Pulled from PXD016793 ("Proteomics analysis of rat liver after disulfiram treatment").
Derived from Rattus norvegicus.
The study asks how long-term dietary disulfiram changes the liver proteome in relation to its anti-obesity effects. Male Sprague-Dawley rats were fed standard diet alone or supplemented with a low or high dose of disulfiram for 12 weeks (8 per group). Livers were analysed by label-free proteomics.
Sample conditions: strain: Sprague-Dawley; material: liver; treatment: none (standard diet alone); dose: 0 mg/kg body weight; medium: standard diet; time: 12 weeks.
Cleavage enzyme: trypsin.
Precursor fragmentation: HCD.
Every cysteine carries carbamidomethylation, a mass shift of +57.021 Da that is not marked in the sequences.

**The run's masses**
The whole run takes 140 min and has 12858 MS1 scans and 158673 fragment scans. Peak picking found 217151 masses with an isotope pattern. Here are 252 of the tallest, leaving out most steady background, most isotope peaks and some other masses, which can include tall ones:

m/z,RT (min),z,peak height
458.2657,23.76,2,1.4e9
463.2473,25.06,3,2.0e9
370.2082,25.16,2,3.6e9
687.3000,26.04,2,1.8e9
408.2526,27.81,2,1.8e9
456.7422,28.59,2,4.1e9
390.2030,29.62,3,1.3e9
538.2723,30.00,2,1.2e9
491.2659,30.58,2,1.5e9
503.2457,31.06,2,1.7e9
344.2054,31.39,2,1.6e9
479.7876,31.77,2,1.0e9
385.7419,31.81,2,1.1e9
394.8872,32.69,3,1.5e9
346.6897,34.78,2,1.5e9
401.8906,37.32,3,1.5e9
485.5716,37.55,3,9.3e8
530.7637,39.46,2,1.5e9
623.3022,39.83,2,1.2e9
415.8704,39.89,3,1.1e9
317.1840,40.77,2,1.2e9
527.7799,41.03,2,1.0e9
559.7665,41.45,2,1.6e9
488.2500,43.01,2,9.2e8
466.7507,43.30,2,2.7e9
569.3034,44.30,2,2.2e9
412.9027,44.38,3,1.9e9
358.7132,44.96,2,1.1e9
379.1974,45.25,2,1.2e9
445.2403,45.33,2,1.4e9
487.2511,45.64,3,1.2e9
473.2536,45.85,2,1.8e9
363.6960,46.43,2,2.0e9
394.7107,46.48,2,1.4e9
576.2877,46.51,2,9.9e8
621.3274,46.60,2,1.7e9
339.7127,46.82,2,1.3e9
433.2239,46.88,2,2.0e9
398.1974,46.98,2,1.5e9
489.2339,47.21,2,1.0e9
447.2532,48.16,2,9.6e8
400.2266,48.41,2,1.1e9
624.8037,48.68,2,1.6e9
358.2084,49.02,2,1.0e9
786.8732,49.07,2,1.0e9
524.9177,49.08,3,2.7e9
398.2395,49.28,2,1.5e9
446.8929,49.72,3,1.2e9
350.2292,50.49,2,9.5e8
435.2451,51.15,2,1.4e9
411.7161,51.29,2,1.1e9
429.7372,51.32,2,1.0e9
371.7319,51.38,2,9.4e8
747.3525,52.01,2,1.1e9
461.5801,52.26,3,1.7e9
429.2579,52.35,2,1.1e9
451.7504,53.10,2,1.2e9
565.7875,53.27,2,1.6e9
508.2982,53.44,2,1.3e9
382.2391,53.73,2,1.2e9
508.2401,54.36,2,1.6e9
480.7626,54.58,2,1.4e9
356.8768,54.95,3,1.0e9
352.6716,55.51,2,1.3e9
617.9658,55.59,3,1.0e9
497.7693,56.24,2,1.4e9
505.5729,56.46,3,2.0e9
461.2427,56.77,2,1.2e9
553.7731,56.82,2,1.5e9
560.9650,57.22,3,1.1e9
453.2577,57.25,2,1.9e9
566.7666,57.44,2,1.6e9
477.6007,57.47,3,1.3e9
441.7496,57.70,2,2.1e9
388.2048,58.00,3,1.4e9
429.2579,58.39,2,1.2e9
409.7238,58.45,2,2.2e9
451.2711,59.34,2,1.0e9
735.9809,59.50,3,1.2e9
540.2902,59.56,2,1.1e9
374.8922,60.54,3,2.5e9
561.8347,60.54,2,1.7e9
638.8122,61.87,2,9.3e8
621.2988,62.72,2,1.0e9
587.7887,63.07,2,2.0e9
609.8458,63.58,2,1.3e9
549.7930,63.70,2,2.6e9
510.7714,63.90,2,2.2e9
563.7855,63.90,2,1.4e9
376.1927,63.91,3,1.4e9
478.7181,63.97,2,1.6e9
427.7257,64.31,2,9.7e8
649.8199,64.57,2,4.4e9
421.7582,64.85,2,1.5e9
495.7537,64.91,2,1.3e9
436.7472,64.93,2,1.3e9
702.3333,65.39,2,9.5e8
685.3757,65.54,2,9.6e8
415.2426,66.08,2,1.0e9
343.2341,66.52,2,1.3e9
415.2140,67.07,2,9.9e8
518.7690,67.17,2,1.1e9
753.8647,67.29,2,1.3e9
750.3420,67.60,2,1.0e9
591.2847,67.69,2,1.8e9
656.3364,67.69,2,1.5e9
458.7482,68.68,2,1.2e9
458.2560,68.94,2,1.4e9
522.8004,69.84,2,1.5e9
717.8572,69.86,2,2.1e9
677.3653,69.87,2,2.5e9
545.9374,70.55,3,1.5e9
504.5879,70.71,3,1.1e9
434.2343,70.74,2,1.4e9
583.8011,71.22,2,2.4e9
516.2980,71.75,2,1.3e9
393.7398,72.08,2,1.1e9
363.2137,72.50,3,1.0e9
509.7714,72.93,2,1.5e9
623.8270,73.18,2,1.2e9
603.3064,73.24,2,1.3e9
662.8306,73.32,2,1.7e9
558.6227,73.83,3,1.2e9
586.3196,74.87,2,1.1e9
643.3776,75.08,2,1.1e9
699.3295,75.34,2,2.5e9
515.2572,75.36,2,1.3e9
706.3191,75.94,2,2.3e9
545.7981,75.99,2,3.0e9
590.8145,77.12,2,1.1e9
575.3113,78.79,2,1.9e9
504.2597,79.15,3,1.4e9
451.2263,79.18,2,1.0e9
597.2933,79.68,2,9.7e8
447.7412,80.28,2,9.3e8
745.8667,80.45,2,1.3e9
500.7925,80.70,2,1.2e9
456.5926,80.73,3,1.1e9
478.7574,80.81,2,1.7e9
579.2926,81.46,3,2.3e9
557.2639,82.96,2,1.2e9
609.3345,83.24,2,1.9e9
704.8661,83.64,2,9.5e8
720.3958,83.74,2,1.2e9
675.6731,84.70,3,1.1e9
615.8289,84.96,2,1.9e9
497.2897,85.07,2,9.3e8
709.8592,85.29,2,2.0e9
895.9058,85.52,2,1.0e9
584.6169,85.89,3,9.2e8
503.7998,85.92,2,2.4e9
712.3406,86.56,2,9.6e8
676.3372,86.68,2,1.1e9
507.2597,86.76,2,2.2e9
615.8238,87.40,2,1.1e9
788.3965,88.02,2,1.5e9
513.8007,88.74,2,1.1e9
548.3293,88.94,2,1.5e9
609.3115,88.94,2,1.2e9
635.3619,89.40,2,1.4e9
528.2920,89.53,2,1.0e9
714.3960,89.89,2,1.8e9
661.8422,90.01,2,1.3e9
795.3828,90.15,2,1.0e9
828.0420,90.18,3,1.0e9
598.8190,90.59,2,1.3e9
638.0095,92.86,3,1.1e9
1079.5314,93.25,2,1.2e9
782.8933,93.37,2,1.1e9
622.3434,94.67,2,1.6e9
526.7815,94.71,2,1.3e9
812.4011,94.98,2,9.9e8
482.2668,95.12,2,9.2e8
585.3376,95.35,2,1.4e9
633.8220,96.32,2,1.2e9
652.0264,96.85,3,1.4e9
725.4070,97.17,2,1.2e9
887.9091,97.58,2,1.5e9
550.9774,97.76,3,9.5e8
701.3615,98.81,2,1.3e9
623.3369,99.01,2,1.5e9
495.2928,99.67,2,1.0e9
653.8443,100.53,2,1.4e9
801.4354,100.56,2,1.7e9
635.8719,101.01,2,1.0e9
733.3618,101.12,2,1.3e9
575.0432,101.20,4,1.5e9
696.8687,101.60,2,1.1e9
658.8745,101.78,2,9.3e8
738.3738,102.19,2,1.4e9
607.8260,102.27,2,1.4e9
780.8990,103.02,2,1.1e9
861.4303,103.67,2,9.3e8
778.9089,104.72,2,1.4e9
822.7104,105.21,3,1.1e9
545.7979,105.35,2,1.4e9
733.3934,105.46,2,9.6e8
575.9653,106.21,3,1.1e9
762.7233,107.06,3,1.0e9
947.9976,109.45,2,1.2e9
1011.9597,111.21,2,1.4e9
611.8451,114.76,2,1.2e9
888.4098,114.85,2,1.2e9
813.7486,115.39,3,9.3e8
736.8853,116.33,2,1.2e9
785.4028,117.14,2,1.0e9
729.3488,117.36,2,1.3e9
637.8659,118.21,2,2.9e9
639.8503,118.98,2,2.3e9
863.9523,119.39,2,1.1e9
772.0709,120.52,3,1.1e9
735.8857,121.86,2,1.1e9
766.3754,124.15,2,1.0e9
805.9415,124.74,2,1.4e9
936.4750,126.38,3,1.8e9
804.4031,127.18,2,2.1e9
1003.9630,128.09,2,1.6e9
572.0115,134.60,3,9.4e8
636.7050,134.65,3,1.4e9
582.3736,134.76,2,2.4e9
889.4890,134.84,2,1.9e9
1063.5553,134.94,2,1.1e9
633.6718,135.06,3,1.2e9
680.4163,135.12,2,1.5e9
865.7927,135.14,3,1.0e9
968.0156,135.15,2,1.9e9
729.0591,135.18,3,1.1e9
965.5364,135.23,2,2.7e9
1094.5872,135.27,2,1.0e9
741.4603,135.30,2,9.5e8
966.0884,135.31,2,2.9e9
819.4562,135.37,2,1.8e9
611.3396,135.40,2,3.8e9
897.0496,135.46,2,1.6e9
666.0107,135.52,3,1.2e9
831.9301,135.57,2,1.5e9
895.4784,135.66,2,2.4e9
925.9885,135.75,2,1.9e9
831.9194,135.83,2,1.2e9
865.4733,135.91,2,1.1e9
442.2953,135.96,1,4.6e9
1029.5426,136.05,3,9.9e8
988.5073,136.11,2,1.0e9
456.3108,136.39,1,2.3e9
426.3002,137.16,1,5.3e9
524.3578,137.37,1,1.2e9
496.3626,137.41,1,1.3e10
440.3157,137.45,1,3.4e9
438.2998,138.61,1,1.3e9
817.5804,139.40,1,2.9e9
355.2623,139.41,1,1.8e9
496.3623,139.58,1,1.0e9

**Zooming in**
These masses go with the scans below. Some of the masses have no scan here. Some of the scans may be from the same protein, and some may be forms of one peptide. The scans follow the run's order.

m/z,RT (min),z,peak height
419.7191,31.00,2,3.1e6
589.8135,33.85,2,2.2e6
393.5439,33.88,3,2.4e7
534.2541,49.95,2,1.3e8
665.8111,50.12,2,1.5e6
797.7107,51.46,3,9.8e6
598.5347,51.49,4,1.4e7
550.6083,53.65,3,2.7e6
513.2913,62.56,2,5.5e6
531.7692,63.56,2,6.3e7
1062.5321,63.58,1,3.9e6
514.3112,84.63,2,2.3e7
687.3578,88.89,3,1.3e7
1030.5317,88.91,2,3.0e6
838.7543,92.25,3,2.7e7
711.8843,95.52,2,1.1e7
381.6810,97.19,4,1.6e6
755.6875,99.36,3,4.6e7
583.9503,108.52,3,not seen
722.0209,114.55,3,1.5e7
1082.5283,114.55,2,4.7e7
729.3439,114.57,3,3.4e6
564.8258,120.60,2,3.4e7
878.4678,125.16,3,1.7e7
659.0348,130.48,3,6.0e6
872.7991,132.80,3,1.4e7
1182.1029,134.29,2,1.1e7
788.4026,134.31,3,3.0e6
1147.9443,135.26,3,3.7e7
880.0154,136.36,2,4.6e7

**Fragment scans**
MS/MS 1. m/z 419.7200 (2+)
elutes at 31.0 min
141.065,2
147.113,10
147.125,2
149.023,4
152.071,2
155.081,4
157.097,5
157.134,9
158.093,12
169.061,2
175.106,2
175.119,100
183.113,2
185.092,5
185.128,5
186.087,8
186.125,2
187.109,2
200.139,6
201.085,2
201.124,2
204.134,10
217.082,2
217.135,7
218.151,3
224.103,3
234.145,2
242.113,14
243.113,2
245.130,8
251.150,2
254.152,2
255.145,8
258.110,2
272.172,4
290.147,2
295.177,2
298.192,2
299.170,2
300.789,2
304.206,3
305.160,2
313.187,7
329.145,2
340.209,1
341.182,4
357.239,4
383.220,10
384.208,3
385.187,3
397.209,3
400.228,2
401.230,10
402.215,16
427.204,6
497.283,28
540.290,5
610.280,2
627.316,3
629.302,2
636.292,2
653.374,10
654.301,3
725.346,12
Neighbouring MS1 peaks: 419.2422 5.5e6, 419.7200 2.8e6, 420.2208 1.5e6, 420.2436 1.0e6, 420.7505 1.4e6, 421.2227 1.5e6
Interpreted peaks:
147.113,y1 +K
234.145,y2 +S
397.209,y3 +Y
725.346,y6 +AQE
185.128,b2 +LA
313.187,b3 +Q
636.292,y5-H2O
295.177,b3-H2O
157.134,a2
Top candidate: LAQEYSK
Certainty: 60%
Competing matches: LAQYESK - 25%
More than one sequence is compatible with the scan.
Probable co-eluting peptide: SPGVPPQR [z=2] - y1 175.119, b2 185.092, b3 242.113, b4 341.182, y3 400.228, y4 497.283, y6 653.374

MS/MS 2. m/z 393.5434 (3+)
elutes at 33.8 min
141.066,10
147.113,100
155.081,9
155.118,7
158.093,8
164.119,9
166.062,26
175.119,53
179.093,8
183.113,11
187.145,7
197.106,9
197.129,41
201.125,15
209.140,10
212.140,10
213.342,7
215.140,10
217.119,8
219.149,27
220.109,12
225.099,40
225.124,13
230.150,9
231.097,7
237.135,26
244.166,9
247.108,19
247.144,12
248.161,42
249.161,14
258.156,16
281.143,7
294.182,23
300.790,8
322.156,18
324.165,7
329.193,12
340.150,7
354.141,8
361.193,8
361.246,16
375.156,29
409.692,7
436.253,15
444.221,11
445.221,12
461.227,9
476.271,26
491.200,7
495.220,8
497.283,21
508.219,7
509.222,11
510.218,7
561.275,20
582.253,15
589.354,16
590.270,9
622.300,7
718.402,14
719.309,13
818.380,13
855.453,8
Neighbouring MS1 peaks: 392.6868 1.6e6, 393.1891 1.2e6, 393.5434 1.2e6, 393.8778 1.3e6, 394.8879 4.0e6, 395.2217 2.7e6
Interpreted peaks:
147.113,y1 +K
248.161,y2 +T
361.246,y3 +L
476.271,y4 +D
589.354,y5 +I
718.402,y6 +E
855.453,y7 +H
237.135,b2 +VH
324.165,b3 +S
461.227,b4 +H
590.270,b5 +E
818.380,b7 +ID
409.692,b7²⁺
230.150,y2-H2O
209.140,a2
354.141,internal SHE
491.200,internal HSHE
495.220,internal HEID
Top candidate: VHSHEIDLTK
Certainty: 99%

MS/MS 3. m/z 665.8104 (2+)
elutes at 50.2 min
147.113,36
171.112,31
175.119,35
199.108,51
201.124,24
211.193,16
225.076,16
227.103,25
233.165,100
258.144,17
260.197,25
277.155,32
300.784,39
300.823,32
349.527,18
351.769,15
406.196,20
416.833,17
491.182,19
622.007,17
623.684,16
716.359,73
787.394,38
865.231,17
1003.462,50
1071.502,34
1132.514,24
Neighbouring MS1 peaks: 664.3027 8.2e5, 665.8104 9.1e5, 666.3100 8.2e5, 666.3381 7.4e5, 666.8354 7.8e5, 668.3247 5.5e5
Interpreted peaks:
175.119,y1 +R
716.359,y6
787.394,y7 +A
1003.462,y9 +SE
1132.514,y10 +E
199.108,b2 +TP
171.112,a2
Top candidate: TPESEAPDIESR
Certainty: 90%

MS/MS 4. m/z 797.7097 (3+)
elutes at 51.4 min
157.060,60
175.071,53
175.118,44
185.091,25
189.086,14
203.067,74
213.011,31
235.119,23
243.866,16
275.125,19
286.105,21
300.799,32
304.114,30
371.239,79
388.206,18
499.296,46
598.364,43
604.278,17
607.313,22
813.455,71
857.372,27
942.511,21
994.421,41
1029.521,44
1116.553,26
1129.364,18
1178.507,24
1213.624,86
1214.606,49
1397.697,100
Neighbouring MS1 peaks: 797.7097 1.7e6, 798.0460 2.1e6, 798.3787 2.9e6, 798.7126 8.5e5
Interpreted peaks:
175.118,y1 +R
371.239,y3 +PV
499.296,y4 +Q
598.364,y5 +V
813.455,y7 +SQ
942.511,y8 +E
1029.521,y9 +S
1116.553,y10 +S
1213.624,y11 +P
607.313,y11²⁺
1397.697,y13 +PS
203.067,b2 +SD
304.114,b3 +T
857.372,b8
994.421,b9 +H
1178.507,b11 +PS
286.105,b3-H2O
175.071,a2
185.091,internal PS
189.086,internal TS
235.119,internal HP
275.125,internal HH
388.206,internal LHH
Top candidate: SDTSDTLHHPSPSSESQVQPVR
Certainty: 99%

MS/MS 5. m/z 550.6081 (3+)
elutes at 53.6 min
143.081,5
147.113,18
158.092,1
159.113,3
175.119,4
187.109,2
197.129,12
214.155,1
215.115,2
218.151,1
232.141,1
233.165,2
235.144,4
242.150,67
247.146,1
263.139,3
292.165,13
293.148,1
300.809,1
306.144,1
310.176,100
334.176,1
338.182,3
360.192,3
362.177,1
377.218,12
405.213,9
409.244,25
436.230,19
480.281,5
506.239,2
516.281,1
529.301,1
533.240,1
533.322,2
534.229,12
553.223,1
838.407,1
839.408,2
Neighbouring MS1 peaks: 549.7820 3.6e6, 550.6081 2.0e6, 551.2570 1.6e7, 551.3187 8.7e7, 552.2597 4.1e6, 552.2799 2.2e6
Interpreted peaks:
175.119,y1 +R
232.141,y2 +G
436.230,y4 +GF
838.407,b8
158.092,y1-NH3
215.115,y2-NH3
506.239,y9-NH3²⁺
Top candidate: SPPRSPESGRYGFGR
Certainty: 85%

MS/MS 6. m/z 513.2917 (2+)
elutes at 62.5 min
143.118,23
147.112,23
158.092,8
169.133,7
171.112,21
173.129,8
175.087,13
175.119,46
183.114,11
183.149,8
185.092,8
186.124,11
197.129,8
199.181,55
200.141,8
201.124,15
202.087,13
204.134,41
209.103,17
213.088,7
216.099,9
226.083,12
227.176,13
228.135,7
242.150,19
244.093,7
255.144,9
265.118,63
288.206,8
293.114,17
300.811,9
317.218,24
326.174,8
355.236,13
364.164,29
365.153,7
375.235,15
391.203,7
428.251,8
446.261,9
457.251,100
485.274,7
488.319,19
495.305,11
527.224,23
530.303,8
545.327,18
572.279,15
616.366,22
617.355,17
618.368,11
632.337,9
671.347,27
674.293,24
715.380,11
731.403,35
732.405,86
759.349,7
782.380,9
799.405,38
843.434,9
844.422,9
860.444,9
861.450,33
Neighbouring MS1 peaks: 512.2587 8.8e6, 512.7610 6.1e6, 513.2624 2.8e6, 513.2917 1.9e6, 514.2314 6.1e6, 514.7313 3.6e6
Interpreted peaks:
175.119,y1 +R
457.251,y4 +PNA
572.279,y5 +D
671.347,y6 +V
799.405,y7 +Q
227.176,b2 +LL
355.236,b3 +Q
158.092,y1-NH3
782.380,y7-NH3
391.203,y7-H2O²⁺
199.181,a2
Top candidate: LLQVDPNAR
Certainty: 99%

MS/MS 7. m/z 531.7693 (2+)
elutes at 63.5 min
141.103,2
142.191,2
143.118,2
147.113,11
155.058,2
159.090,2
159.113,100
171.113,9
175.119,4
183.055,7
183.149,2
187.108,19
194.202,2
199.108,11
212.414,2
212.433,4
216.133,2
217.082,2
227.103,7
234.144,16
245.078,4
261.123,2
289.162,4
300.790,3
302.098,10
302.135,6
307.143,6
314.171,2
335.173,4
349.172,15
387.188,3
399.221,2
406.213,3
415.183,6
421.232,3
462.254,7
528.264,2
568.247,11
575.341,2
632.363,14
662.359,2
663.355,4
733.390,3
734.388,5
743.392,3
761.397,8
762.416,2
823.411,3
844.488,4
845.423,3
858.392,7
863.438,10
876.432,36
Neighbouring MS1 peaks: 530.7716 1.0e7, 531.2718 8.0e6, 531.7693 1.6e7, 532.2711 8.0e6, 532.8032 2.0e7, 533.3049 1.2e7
Interpreted peaks:
147.113,y1 +K
234.144,y2 +S
349.172,y3 +D
462.254,y4 +L
575.341,y5 +L
632.363,y6 +G
876.432,y8 +DE
187.108,b2 +SV
302.135,b3 +D
216.133,y2-H2O
743.392,y7-H2O
159.113,a2
143.118,internal GL-CO
171.113,internal GL
217.082,internal DE-CO
245.078,internal DE
302.098,internal DEG
399.221,internal GLLD
415.183,internal DEGL
Top candidate: SVDEGLLDSK
Certainty: 99%

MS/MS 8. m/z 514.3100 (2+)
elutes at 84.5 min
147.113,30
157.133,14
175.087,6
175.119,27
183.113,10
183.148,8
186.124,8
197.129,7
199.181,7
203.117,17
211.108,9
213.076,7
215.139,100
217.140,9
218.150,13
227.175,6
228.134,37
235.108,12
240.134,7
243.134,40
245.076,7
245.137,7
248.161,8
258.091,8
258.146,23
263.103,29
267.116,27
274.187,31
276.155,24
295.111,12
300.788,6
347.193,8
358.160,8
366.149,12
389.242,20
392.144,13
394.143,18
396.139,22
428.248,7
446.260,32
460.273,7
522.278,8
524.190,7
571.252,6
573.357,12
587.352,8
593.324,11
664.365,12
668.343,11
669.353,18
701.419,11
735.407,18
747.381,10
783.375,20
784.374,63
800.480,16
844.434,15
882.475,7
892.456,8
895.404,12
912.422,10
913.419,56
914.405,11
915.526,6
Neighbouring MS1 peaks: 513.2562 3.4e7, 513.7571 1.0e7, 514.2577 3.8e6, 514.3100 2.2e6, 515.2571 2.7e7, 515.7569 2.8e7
Interpreted peaks:
147.113,y1 +K
218.150,y2 +A
347.193,y3 +E
460.273,y4 +I
573.357,y5 +L
701.419,y6 +Q
800.480,y7 +V
228.134,b2 +IN
211.108,b2-NH3
Top candidate: INVQLIEAK
Certainty: 90%

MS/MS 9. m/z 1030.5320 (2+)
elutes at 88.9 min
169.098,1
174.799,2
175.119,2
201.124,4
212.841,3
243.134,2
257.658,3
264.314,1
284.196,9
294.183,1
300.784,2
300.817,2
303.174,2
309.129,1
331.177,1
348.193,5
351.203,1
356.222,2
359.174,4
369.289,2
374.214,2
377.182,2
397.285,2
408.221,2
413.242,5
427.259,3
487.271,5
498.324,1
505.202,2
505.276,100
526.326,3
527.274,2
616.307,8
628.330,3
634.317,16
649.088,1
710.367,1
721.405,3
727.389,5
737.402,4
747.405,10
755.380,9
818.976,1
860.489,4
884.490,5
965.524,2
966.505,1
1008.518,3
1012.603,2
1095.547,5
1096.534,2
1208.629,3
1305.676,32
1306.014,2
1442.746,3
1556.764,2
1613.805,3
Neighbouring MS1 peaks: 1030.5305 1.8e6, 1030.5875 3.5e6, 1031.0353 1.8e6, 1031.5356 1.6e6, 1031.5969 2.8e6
Interpreted peaks:
175.119,y1 +R
303.174,y2 +Q
374.214,y3 +A
721.405,y6 +AYI
1008.518,y9 +GTE
1095.547,y10 +S
1208.629,y11 +I
1305.676,y12 +P
1442.746,y13 +H
1556.764,y14 +N
1613.805,y15 +G
201.124,b2 +TV
348.193,b3 +F
755.380,b7
965.524,b9 +PI
727.389,a7
309.129,internal GNH
Top candidate: TVFVGNHPISGTEAYIAQR
Certainty: 99%

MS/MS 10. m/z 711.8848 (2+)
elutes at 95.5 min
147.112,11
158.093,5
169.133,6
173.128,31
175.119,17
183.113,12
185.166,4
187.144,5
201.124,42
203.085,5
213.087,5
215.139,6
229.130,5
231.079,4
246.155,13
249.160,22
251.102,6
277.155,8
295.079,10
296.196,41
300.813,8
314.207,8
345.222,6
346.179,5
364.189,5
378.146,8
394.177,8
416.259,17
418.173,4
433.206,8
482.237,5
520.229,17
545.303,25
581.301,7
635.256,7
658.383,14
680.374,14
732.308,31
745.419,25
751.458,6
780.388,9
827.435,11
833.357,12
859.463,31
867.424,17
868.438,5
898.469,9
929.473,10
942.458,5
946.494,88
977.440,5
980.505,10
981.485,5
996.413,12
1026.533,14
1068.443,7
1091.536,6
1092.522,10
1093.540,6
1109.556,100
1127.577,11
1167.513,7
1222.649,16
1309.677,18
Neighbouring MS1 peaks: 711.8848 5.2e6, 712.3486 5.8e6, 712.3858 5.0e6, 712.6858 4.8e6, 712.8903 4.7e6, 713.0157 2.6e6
Interpreted peaks:
175.119,y1 +R
246.155,y2 +A
345.222,y3 +V
416.259,y4 +A
545.303,y5 +E
658.383,y6 +I
745.419,y7 +S
859.463,y8 +N
946.494,y9 +S
1109.556,y10 +Y
1222.649,y11 +I
1309.677,y12 +S
201.124,b2 +IS
314.207,b3 +I
158.093,y1-NH3
229.130,y2-NH3
929.473,y9-NH3
1091.536,y10-H2O
1092.522,y10-NH3
183.113,b2-H2O
296.196,b3-H2O
173.128,a2
249.160,internal IY-CO
251.102,internal YS
277.155,internal IY
364.189,internal SIY
Top candidate: ISIYSNSIEAVAR
Certainty: 99%
Probable co-eluting peptide: TATHAVVFAQLYTPDGQCR [z=3] - b5 482.237, y4 520.229, b6 581.301, y5 635.256, b7 680.374, y6 732.308, b8 827.435, y7 833.357, y8 996.413, b10 1026.533

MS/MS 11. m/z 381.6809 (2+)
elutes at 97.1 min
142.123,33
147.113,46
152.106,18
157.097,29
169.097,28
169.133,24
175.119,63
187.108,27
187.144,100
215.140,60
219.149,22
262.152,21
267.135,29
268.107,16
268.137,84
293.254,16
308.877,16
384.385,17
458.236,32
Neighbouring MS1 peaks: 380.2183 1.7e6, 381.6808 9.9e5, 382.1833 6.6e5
Interpreted peaks: none
Top candidate: unidentified

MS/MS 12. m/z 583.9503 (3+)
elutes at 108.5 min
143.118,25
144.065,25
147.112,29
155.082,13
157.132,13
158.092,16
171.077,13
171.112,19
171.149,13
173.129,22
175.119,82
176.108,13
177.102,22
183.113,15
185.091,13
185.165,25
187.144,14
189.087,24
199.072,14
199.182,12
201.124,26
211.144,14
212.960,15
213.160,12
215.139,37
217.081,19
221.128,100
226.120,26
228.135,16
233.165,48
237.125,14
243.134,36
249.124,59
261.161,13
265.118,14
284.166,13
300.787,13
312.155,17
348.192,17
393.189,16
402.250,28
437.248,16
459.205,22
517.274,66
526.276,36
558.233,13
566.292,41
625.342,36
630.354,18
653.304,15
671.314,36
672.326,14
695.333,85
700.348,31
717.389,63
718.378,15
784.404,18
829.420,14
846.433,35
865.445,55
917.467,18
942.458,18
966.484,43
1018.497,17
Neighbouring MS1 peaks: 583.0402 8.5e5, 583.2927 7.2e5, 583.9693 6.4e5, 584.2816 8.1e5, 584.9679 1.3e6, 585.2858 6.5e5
Interpreted peaks:
175.119,y1 +R
402.250,y3 +NL
517.274,y4 +D
630.354,y5 +I
717.389,y6 +S
846.433,y7 +E
917.467,y8 +A
1018.497,y9 +T
217.081,b2 +DT
459.205,b4 +IE
158.092,y1-NH3
829.420,y7-NH3
199.072,b2-H2O
312.155,b3-H2O
189.087,a2
Top candidate: DTIELCTAESIDNLR
Certainty: 99%
Probable co-eluting peptide: M[+15.9949]ATHTLITGLEEYVR [z=3] - y3 437.248, b5 558.233, y4 566.292, b6 671.314, y5 695.333, b7 784.404, y7 865.445, y8 966.484

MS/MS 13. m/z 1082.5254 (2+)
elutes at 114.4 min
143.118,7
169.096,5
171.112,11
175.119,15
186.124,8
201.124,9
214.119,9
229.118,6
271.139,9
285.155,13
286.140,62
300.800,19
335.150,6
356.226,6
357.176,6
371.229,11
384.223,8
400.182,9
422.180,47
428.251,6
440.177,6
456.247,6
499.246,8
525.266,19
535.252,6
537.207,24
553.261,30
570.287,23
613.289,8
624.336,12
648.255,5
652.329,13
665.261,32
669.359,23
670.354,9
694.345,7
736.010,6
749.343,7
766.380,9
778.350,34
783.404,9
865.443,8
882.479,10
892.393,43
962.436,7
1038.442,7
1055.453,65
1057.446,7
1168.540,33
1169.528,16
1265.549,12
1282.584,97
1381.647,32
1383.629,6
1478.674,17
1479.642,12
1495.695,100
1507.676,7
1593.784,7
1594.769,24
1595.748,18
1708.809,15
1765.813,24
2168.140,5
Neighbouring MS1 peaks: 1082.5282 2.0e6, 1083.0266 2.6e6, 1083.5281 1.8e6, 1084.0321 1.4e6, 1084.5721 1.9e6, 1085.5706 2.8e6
Interpreted peaks:
175.119,y1 +R
335.150,y2 +C
422.180,y3 +S
537.207,y4 +D
665.261,y5 +Q
778.350,y6 +L
892.393,y7 +N
1055.453,y8 +Y
1168.540,y9 +L
1282.584,y10 +N
1381.647,y11 +V
1495.695,y12 +N
1594.769,y13 +V
1708.809,y14 +N
1765.813,y15 +G
171.112,b2 +VA
286.140,b3 +D
456.247,b5 +LG
570.287,b6 +N
669.359,b7 +V
783.404,b8 +N
882.479,b9 +V
1038.442,y8-NH3
1265.549,y10-NH3
1478.674,y12-NH3
553.261,b6-NH3
652.329,b7-NH3
766.380,b8-NH3
865.443,b9-NH3
143.118,a2
428.251,a5
186.124,internal NV-CO
201.124,internal DL-CO
214.119,internal NV
229.118,internal DL
271.139,internal GNV
285.155,internal LGN
357.176,internal LQD
384.223,internal LGNV
400.182,internal DLGN
Top candidate: VADLGNVNVNLYNLQDSCR
Certainty: 99%

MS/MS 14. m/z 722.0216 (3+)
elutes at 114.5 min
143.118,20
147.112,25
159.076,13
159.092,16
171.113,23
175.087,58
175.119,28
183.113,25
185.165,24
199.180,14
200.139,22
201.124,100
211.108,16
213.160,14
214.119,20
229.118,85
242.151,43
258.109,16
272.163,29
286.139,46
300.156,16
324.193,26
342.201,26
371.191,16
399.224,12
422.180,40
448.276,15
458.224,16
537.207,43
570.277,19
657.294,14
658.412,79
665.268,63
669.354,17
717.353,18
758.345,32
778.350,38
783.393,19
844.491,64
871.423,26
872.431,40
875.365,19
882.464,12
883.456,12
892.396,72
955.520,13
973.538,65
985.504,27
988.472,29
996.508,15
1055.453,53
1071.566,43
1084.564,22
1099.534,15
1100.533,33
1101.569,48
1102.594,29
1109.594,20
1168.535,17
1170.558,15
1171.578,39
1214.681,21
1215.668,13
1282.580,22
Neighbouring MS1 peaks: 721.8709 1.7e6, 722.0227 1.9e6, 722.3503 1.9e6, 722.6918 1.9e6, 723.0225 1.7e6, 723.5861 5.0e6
The same neutral mass as scan 13, in a different charge state and at about the same time. Recurring here: that scan's y3, y4, y5, y6, y7, y8, y9 and y10.
Interpreted peaks:
175.119,y1 +R
422.180,y3 +SC
537.207,y4 +D
665.268,y5 +Q
778.350,y6 +L
892.396,y7 +N
1055.453,y8 +Y
1168.535,y9 +L
1282.580,y10 +N
171.113,b2 +VA
286.139,b3 +D
399.224,b4 +L
669.354,b7 +GNV
783.393,b8 +N
882.464,b9 +V
996.508,b10 +N
1109.594,b11 +L
875.365,y7-NH3
988.472,y17-H2O²⁺
143.118,a2
300.156,internal ADL
Top candidate: VADLGNVNVNLYNLQDSCR
Certainty: 99%

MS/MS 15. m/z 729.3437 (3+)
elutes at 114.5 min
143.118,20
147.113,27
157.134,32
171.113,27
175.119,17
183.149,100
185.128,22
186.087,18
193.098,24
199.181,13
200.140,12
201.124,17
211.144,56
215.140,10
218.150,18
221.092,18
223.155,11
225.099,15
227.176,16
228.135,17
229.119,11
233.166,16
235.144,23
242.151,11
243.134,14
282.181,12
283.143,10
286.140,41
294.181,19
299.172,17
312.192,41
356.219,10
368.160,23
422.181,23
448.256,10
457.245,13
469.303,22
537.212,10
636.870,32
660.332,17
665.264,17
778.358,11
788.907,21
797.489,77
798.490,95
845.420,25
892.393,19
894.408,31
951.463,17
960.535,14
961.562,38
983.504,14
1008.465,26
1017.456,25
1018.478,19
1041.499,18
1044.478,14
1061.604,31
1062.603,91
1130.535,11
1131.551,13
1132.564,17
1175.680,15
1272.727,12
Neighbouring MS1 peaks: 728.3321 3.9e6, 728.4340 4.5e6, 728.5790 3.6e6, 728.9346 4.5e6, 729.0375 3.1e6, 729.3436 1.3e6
Interpreted peaks: none
Top candidate: unknown

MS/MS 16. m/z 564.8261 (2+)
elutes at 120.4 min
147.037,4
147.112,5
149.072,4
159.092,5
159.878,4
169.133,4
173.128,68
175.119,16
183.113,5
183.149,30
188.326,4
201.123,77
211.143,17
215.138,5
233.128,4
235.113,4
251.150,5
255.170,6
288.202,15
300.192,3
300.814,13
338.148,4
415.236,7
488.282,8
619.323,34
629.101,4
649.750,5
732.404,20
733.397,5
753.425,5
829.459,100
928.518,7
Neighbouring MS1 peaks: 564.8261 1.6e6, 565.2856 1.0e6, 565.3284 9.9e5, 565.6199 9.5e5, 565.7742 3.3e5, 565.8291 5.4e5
Interpreted peaks:
175.119,y1 +R
288.202,y2 +I
488.282,y4 +AE
619.323,y5 +M
732.404,y6 +L
829.459,y7 +P
415.236,y7²⁺
201.123,b2 +SL
300.192,b3 +V
183.113,b2-H2O
173.128,a2
183.149,internal PL-CO
211.143,internal PL
Top candidate: SLVPLMAEIR
Certainty: 99%

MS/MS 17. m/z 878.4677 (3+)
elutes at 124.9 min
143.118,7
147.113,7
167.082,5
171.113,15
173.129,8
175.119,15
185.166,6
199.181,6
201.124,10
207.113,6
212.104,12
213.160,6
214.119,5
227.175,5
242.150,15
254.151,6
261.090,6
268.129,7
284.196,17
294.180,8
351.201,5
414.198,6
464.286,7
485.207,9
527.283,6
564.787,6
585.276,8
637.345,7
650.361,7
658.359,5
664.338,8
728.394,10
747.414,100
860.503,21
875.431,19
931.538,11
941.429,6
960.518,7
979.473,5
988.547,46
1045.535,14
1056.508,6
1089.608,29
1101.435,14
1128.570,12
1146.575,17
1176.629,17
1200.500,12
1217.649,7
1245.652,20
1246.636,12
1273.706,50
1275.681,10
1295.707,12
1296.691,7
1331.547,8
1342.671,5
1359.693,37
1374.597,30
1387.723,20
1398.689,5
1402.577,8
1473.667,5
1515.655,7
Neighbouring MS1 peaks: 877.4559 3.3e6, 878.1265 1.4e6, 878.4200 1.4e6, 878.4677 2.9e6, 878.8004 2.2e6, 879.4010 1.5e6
Interpreted peaks:
175.119,y1 +R
650.361,y5
747.414,y6 +P
860.503,y7 +L
931.538,y8 +A
988.547,y9 +G
1089.608,y10 +T
1176.629,y11 +S
1273.706,y12 +P
637.345,y12²⁺
1387.723,y13 +N
728.394,b6
875.431,b7 +M[+15.9949]
1045.535,b9 +LG
1146.575,b10 +T
1245.652,b11 +V
1359.693,b12 +N
1128.570,b10-H2O
564.787,b10-H2O²⁺
1342.671,b12-NH3
1217.649,a11
143.118,internal LG-CO
171.113,internal LG
173.129,internal SL-CO
201.124,internal SL
212.104,internal NP
214.119,internal VN
242.150,internal GAL
414.198,internal PSTGA
527.283,internal PSTGAL
Top candidate: IREESLM[+15.9949]LGTVNPSTGALPFQSLR with an M+1 precursor
Certainty: 99%

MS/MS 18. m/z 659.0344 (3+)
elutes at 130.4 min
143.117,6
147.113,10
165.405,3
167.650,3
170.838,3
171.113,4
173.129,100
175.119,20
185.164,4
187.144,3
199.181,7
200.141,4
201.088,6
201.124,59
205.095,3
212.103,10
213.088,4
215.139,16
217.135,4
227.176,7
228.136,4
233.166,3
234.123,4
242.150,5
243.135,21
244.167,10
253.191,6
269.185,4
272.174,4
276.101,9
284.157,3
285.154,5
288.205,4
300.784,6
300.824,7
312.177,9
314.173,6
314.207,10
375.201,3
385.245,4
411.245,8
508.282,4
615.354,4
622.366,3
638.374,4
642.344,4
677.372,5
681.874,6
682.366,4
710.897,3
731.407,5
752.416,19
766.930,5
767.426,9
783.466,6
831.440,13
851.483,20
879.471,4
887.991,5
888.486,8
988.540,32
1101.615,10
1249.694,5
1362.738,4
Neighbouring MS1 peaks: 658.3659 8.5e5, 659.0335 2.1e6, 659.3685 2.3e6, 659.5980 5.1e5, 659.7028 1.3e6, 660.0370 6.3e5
Interpreted peaks:
175.119,y1 +R
312.177,y2 +H
411.245,y3 +V
638.374,y5 +NI
752.416,y6 +N
851.483,y7 +V
988.540,y8 +H
1101.615,y9 +L
1362.738,y11 +NF
681.874,y11²⁺
731.407,y12²⁺ +V
766.930,y13²⁺ +A
831.440,y14²⁺ +E
887.991,y15²⁺ +L
201.124,b2 +SL
314.207,b3 +L
879.471,y15-NH3²⁺
173.129,a2
143.117,internal AV-CO
171.113,internal AV
199.181,internal LL-CO
200.141,internal NI-CO
201.088,internal EA
215.139,internal LE-CO
227.176,internal LL
228.136,internal NI
243.135,internal LE
285.154,internal AVN
314.173,internal LEA
375.201,internal NFL
888.486,y15²⁺ iso1
Top candidate: SLLEAVNFLHVNNIVHR
Certainty: 99%

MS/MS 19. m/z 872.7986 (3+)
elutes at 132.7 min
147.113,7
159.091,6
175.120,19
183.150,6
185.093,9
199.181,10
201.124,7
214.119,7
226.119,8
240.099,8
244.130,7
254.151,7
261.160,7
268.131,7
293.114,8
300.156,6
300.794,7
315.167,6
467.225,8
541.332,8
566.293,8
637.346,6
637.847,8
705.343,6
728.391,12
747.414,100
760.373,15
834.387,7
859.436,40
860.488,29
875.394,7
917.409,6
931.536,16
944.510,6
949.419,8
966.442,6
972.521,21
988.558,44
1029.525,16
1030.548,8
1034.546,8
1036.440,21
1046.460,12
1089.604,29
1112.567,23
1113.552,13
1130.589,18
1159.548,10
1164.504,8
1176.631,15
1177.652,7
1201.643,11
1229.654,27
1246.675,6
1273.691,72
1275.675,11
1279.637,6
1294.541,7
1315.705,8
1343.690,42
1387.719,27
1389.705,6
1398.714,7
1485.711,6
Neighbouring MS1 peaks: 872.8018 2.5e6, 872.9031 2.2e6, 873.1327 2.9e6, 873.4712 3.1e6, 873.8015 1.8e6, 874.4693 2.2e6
Interpreted peaks:
175.120,y1 +R
747.414,y6
860.488,y7 +L
931.536,y8 +A
988.558,y9 +G
1089.604,y10 +T
1176.631,y11 +S
1273.691,y12 +P
637.346,y12²⁺
1387.719,y13 +N
728.391,b6
859.436,b7 +M
972.521,b8 +L
1029.525,b9 +G
1130.589,b10 +T
1229.654,b11 +V
1343.690,b12 +N
1112.567,b10-H2O
1113.552,b10-NH3
1315.705,a12
185.093,internal PS
201.124,internal SL
214.119,internal VN
315.167,internal TVN
637.847,y12²⁺ iso1
Top candidate: IREESLMLGTVNPSTGALPFQSLR
Certainty: 99%

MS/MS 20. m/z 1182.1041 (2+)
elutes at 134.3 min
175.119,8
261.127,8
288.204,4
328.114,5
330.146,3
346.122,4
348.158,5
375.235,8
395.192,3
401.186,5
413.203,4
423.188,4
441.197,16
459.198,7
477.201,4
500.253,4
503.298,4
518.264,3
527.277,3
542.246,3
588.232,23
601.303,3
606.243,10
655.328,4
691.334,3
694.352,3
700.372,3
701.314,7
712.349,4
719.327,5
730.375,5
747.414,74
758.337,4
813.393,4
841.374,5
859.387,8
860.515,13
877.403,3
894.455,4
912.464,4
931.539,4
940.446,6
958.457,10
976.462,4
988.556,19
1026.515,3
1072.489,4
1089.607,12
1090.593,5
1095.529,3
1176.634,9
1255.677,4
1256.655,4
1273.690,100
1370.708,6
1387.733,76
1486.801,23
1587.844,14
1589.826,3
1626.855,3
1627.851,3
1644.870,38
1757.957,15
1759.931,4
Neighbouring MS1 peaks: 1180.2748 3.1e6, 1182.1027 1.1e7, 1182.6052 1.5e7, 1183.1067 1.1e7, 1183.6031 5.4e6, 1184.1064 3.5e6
Against scan 19, the neutral mass is about 253.18 Da lighter. Shared peaks include that scan's y1, y6, y8, y9, y10, y11, y12 and y13. Shifted by that mass: scan 19's b7 to 606.243 (b5 here), b8 to 719.327 (b6 here), b10 to 877.403 (b8 here), b11 to 976.462 (b9 here).
Interpreted peaks:
175.119,y1 +R
288.204,y2 +L
375.235,y3 +S
503.298,y4 +Q
747.414,y6 +PF
931.539,y8 +AL
988.556,y9 +G
1089.607,y10 +T
1176.634,y11 +S
1273.690,y12 +P
1387.733,y13 +N
1486.801,y14 +V
1587.844,y15 +T
1644.870,y16 +G
1757.957,y17 +L
346.122,b3 +EES
606.243,b5 +LM[+15.9949]
719.327,b6 +L
877.403,b8 +GT
976.462,b9 +V
1255.677,y12-H2O
1256.655,y12-NH3
1370.708,y13-NH3
1626.855,y16-H2O
1627.851,y16-NH3
328.114,b3-H2O
441.197,b4-H2O
542.246,b5-CH4SO
588.232,b5-H2O
655.328,b6-CH4SO
701.314,b6-H2O
712.349,b7-CH4SO
758.337,b7-H2O
813.393,b8-CH4SO
859.387,b8-H2O
912.464,b9-CH4SO
958.457,b9-H2O
1026.515,b10-CH4SO
1072.489,b10-H2O
691.334,a6
261.127,internal LM[+15.9949]
330.146,internal SLM[+15.9949]-H2O
348.158,internal SLM[+15.9949]
477.201,internal ESLM[+15.9949]
Top candidate: EESLM[+15.9949]LGTVNPSTGALPFQSLR
Certainty: 99%

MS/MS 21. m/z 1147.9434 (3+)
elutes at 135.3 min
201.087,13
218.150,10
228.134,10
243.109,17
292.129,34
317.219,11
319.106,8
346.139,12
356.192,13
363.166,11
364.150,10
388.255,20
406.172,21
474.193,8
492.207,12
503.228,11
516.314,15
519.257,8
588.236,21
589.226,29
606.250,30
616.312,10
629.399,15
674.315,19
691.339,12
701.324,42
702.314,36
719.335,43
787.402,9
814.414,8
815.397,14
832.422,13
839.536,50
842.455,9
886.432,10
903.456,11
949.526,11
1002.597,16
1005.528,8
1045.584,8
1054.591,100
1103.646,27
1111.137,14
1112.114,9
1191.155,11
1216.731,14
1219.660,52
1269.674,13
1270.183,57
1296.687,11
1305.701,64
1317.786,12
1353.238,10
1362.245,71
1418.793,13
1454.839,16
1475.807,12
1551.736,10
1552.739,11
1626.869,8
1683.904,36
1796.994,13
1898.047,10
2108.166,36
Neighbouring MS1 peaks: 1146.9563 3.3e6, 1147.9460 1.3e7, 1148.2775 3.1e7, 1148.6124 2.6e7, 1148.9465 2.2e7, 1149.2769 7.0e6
Interpreted peaks:
218.150,y2 +AK
317.219,y3 +V
388.255,y4 +A
516.314,y5 +Q
629.399,y6 +L
839.536,y8 +PI
1002.597,y9 +Y
1103.646,y10 +T
1216.731,y11 +I
1317.786,y12 +T
1454.839,y13 +H
1683.904,y16 +GGD
842.455,y16²⁺
1796.994,y17 +L
1898.047,y18 +T
949.526,y18²⁺
2108.166,y20 +PL
1054.591,y20²⁺
1111.137,y21²⁺ +I
1191.155,y22²⁺ +C
1219.660,y23²⁺ +G
1270.183,y24²⁺ +T
1305.701,y25²⁺ +A
1362.245,y26²⁺ +L
1418.793,y27²⁺ +I
1475.807,y28²⁺ +N
201.087,b2 +EA
364.150,b3 +Y
492.207,b4 +Q
606.250,b5 +N
719.335,b6 +I
832.422,b7 +L
903.456,b8 +A
1045.584,y20-H2O²⁺
1296.687,y25-H2O²⁺
1353.238,y26-H2O²⁺
346.139,b3-H2O
588.236,b5-H2O
589.226,b5-NH3
701.324,b6-H2O
702.314,b6-NH3
814.414,b7-H2O
815.397,b7-NH3
886.432,b8-NH3
691.339,a6
228.134,internal NI
243.109,internal QN
292.129,internal YQ
319.106,internal TGC
356.192,internal QNI
363.166,internal AYQ
406.172,internal YQN
519.257,internal YQNI
Top candidate: EAYQNILATGCIPLTLGGDHTITYPILQAVAK
Certainty: 99%

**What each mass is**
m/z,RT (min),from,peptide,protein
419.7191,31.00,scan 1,LAQEYSK (uncertain),"Ppp1r21, if the peptide is right"
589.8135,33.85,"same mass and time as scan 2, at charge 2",VHSHEIDLTK,Atp11c
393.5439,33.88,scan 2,VHSHEIDLTK,Atp11c
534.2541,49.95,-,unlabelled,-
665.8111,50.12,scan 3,TPESEAPDIESR,Ppp1r21
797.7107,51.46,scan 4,SDTSDTLHHPSPSSESQVQPVR,Agmat
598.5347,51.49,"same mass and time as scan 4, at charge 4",SDTSDTLHHPSPSSESQVQPVR,Agmat
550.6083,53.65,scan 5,SPPRSPESGRYGFGR,-
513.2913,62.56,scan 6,LLQVDPNAR,Phkg2
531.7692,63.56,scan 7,SVDEGLLDSK,Agmat
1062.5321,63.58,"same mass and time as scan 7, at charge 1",SVDEGLLDSK,Agmat
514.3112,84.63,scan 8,INVQLIEAK,Atp11c
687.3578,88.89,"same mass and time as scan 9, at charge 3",TVFVGNHPISGTEAYIAQR,Atp11c
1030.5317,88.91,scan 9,TVFVGNHPISGTEAYIAQR,Atp11c
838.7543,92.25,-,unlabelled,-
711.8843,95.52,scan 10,ISIYSNSIEAVAR,Atp11c
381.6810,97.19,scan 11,unlabelled,-
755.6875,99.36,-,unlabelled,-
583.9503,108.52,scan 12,DTIELCTAESIDNLR,Atp11c
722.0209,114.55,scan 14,VADLGNVNVNLYNLQDSCR,Agmat
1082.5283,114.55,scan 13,VADLGNVNVNLYNLQDSCR,Agmat
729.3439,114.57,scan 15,unlabelled,-
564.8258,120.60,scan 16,SLVPLMAEIR,Agmat
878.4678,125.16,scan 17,IREESLM[+15.9949]LGTVNPSTGALPFQSLR with an M+1 precursor,Agmat
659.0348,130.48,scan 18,SLLEAVNFLHVNNIVHR,Phkg2
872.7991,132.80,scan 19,IREESLMLGTVNPSTGALPFQSLR,Agmat
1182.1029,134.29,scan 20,EESLM[+15.9949]LGTVNPSTGALPFQSLR,Agmat
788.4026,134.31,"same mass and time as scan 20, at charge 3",EESLM[+15.9949]LGTVNPSTGALPFQSLR,Agmat
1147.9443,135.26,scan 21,EAYQNILATGCIPLTLGGDHTITYPILQAVAK,Agmat
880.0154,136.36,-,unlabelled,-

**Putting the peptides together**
- Scans 2, 8, 9, 10 and 12: 5 peptides of Phospholipid-transporting ATPase (Atp11c, A0A8I5ZV31). These scans cover residues 21-39, 192-206, 225-237, 573-582 and 611-619 of its 1138 residues.
- Scans 4, 7, 13, 14, 16, 17, 19, 20 and 21: 7 peptides of Guanidino acid hydrolase, mitochondrial (Agmat, Q0D2L3). These scans cover residues 35-56, 98-140, 144-175, 209-218 and 255-264 of its 353 residues.
- Scans 6 and 18: 2 peptides of Phosphorylase b kinase gamma catalytic chain, liver/testis isoform (Phkg2, P31325). These scans cover residues 136-152 and 271-279 of its 406 residues.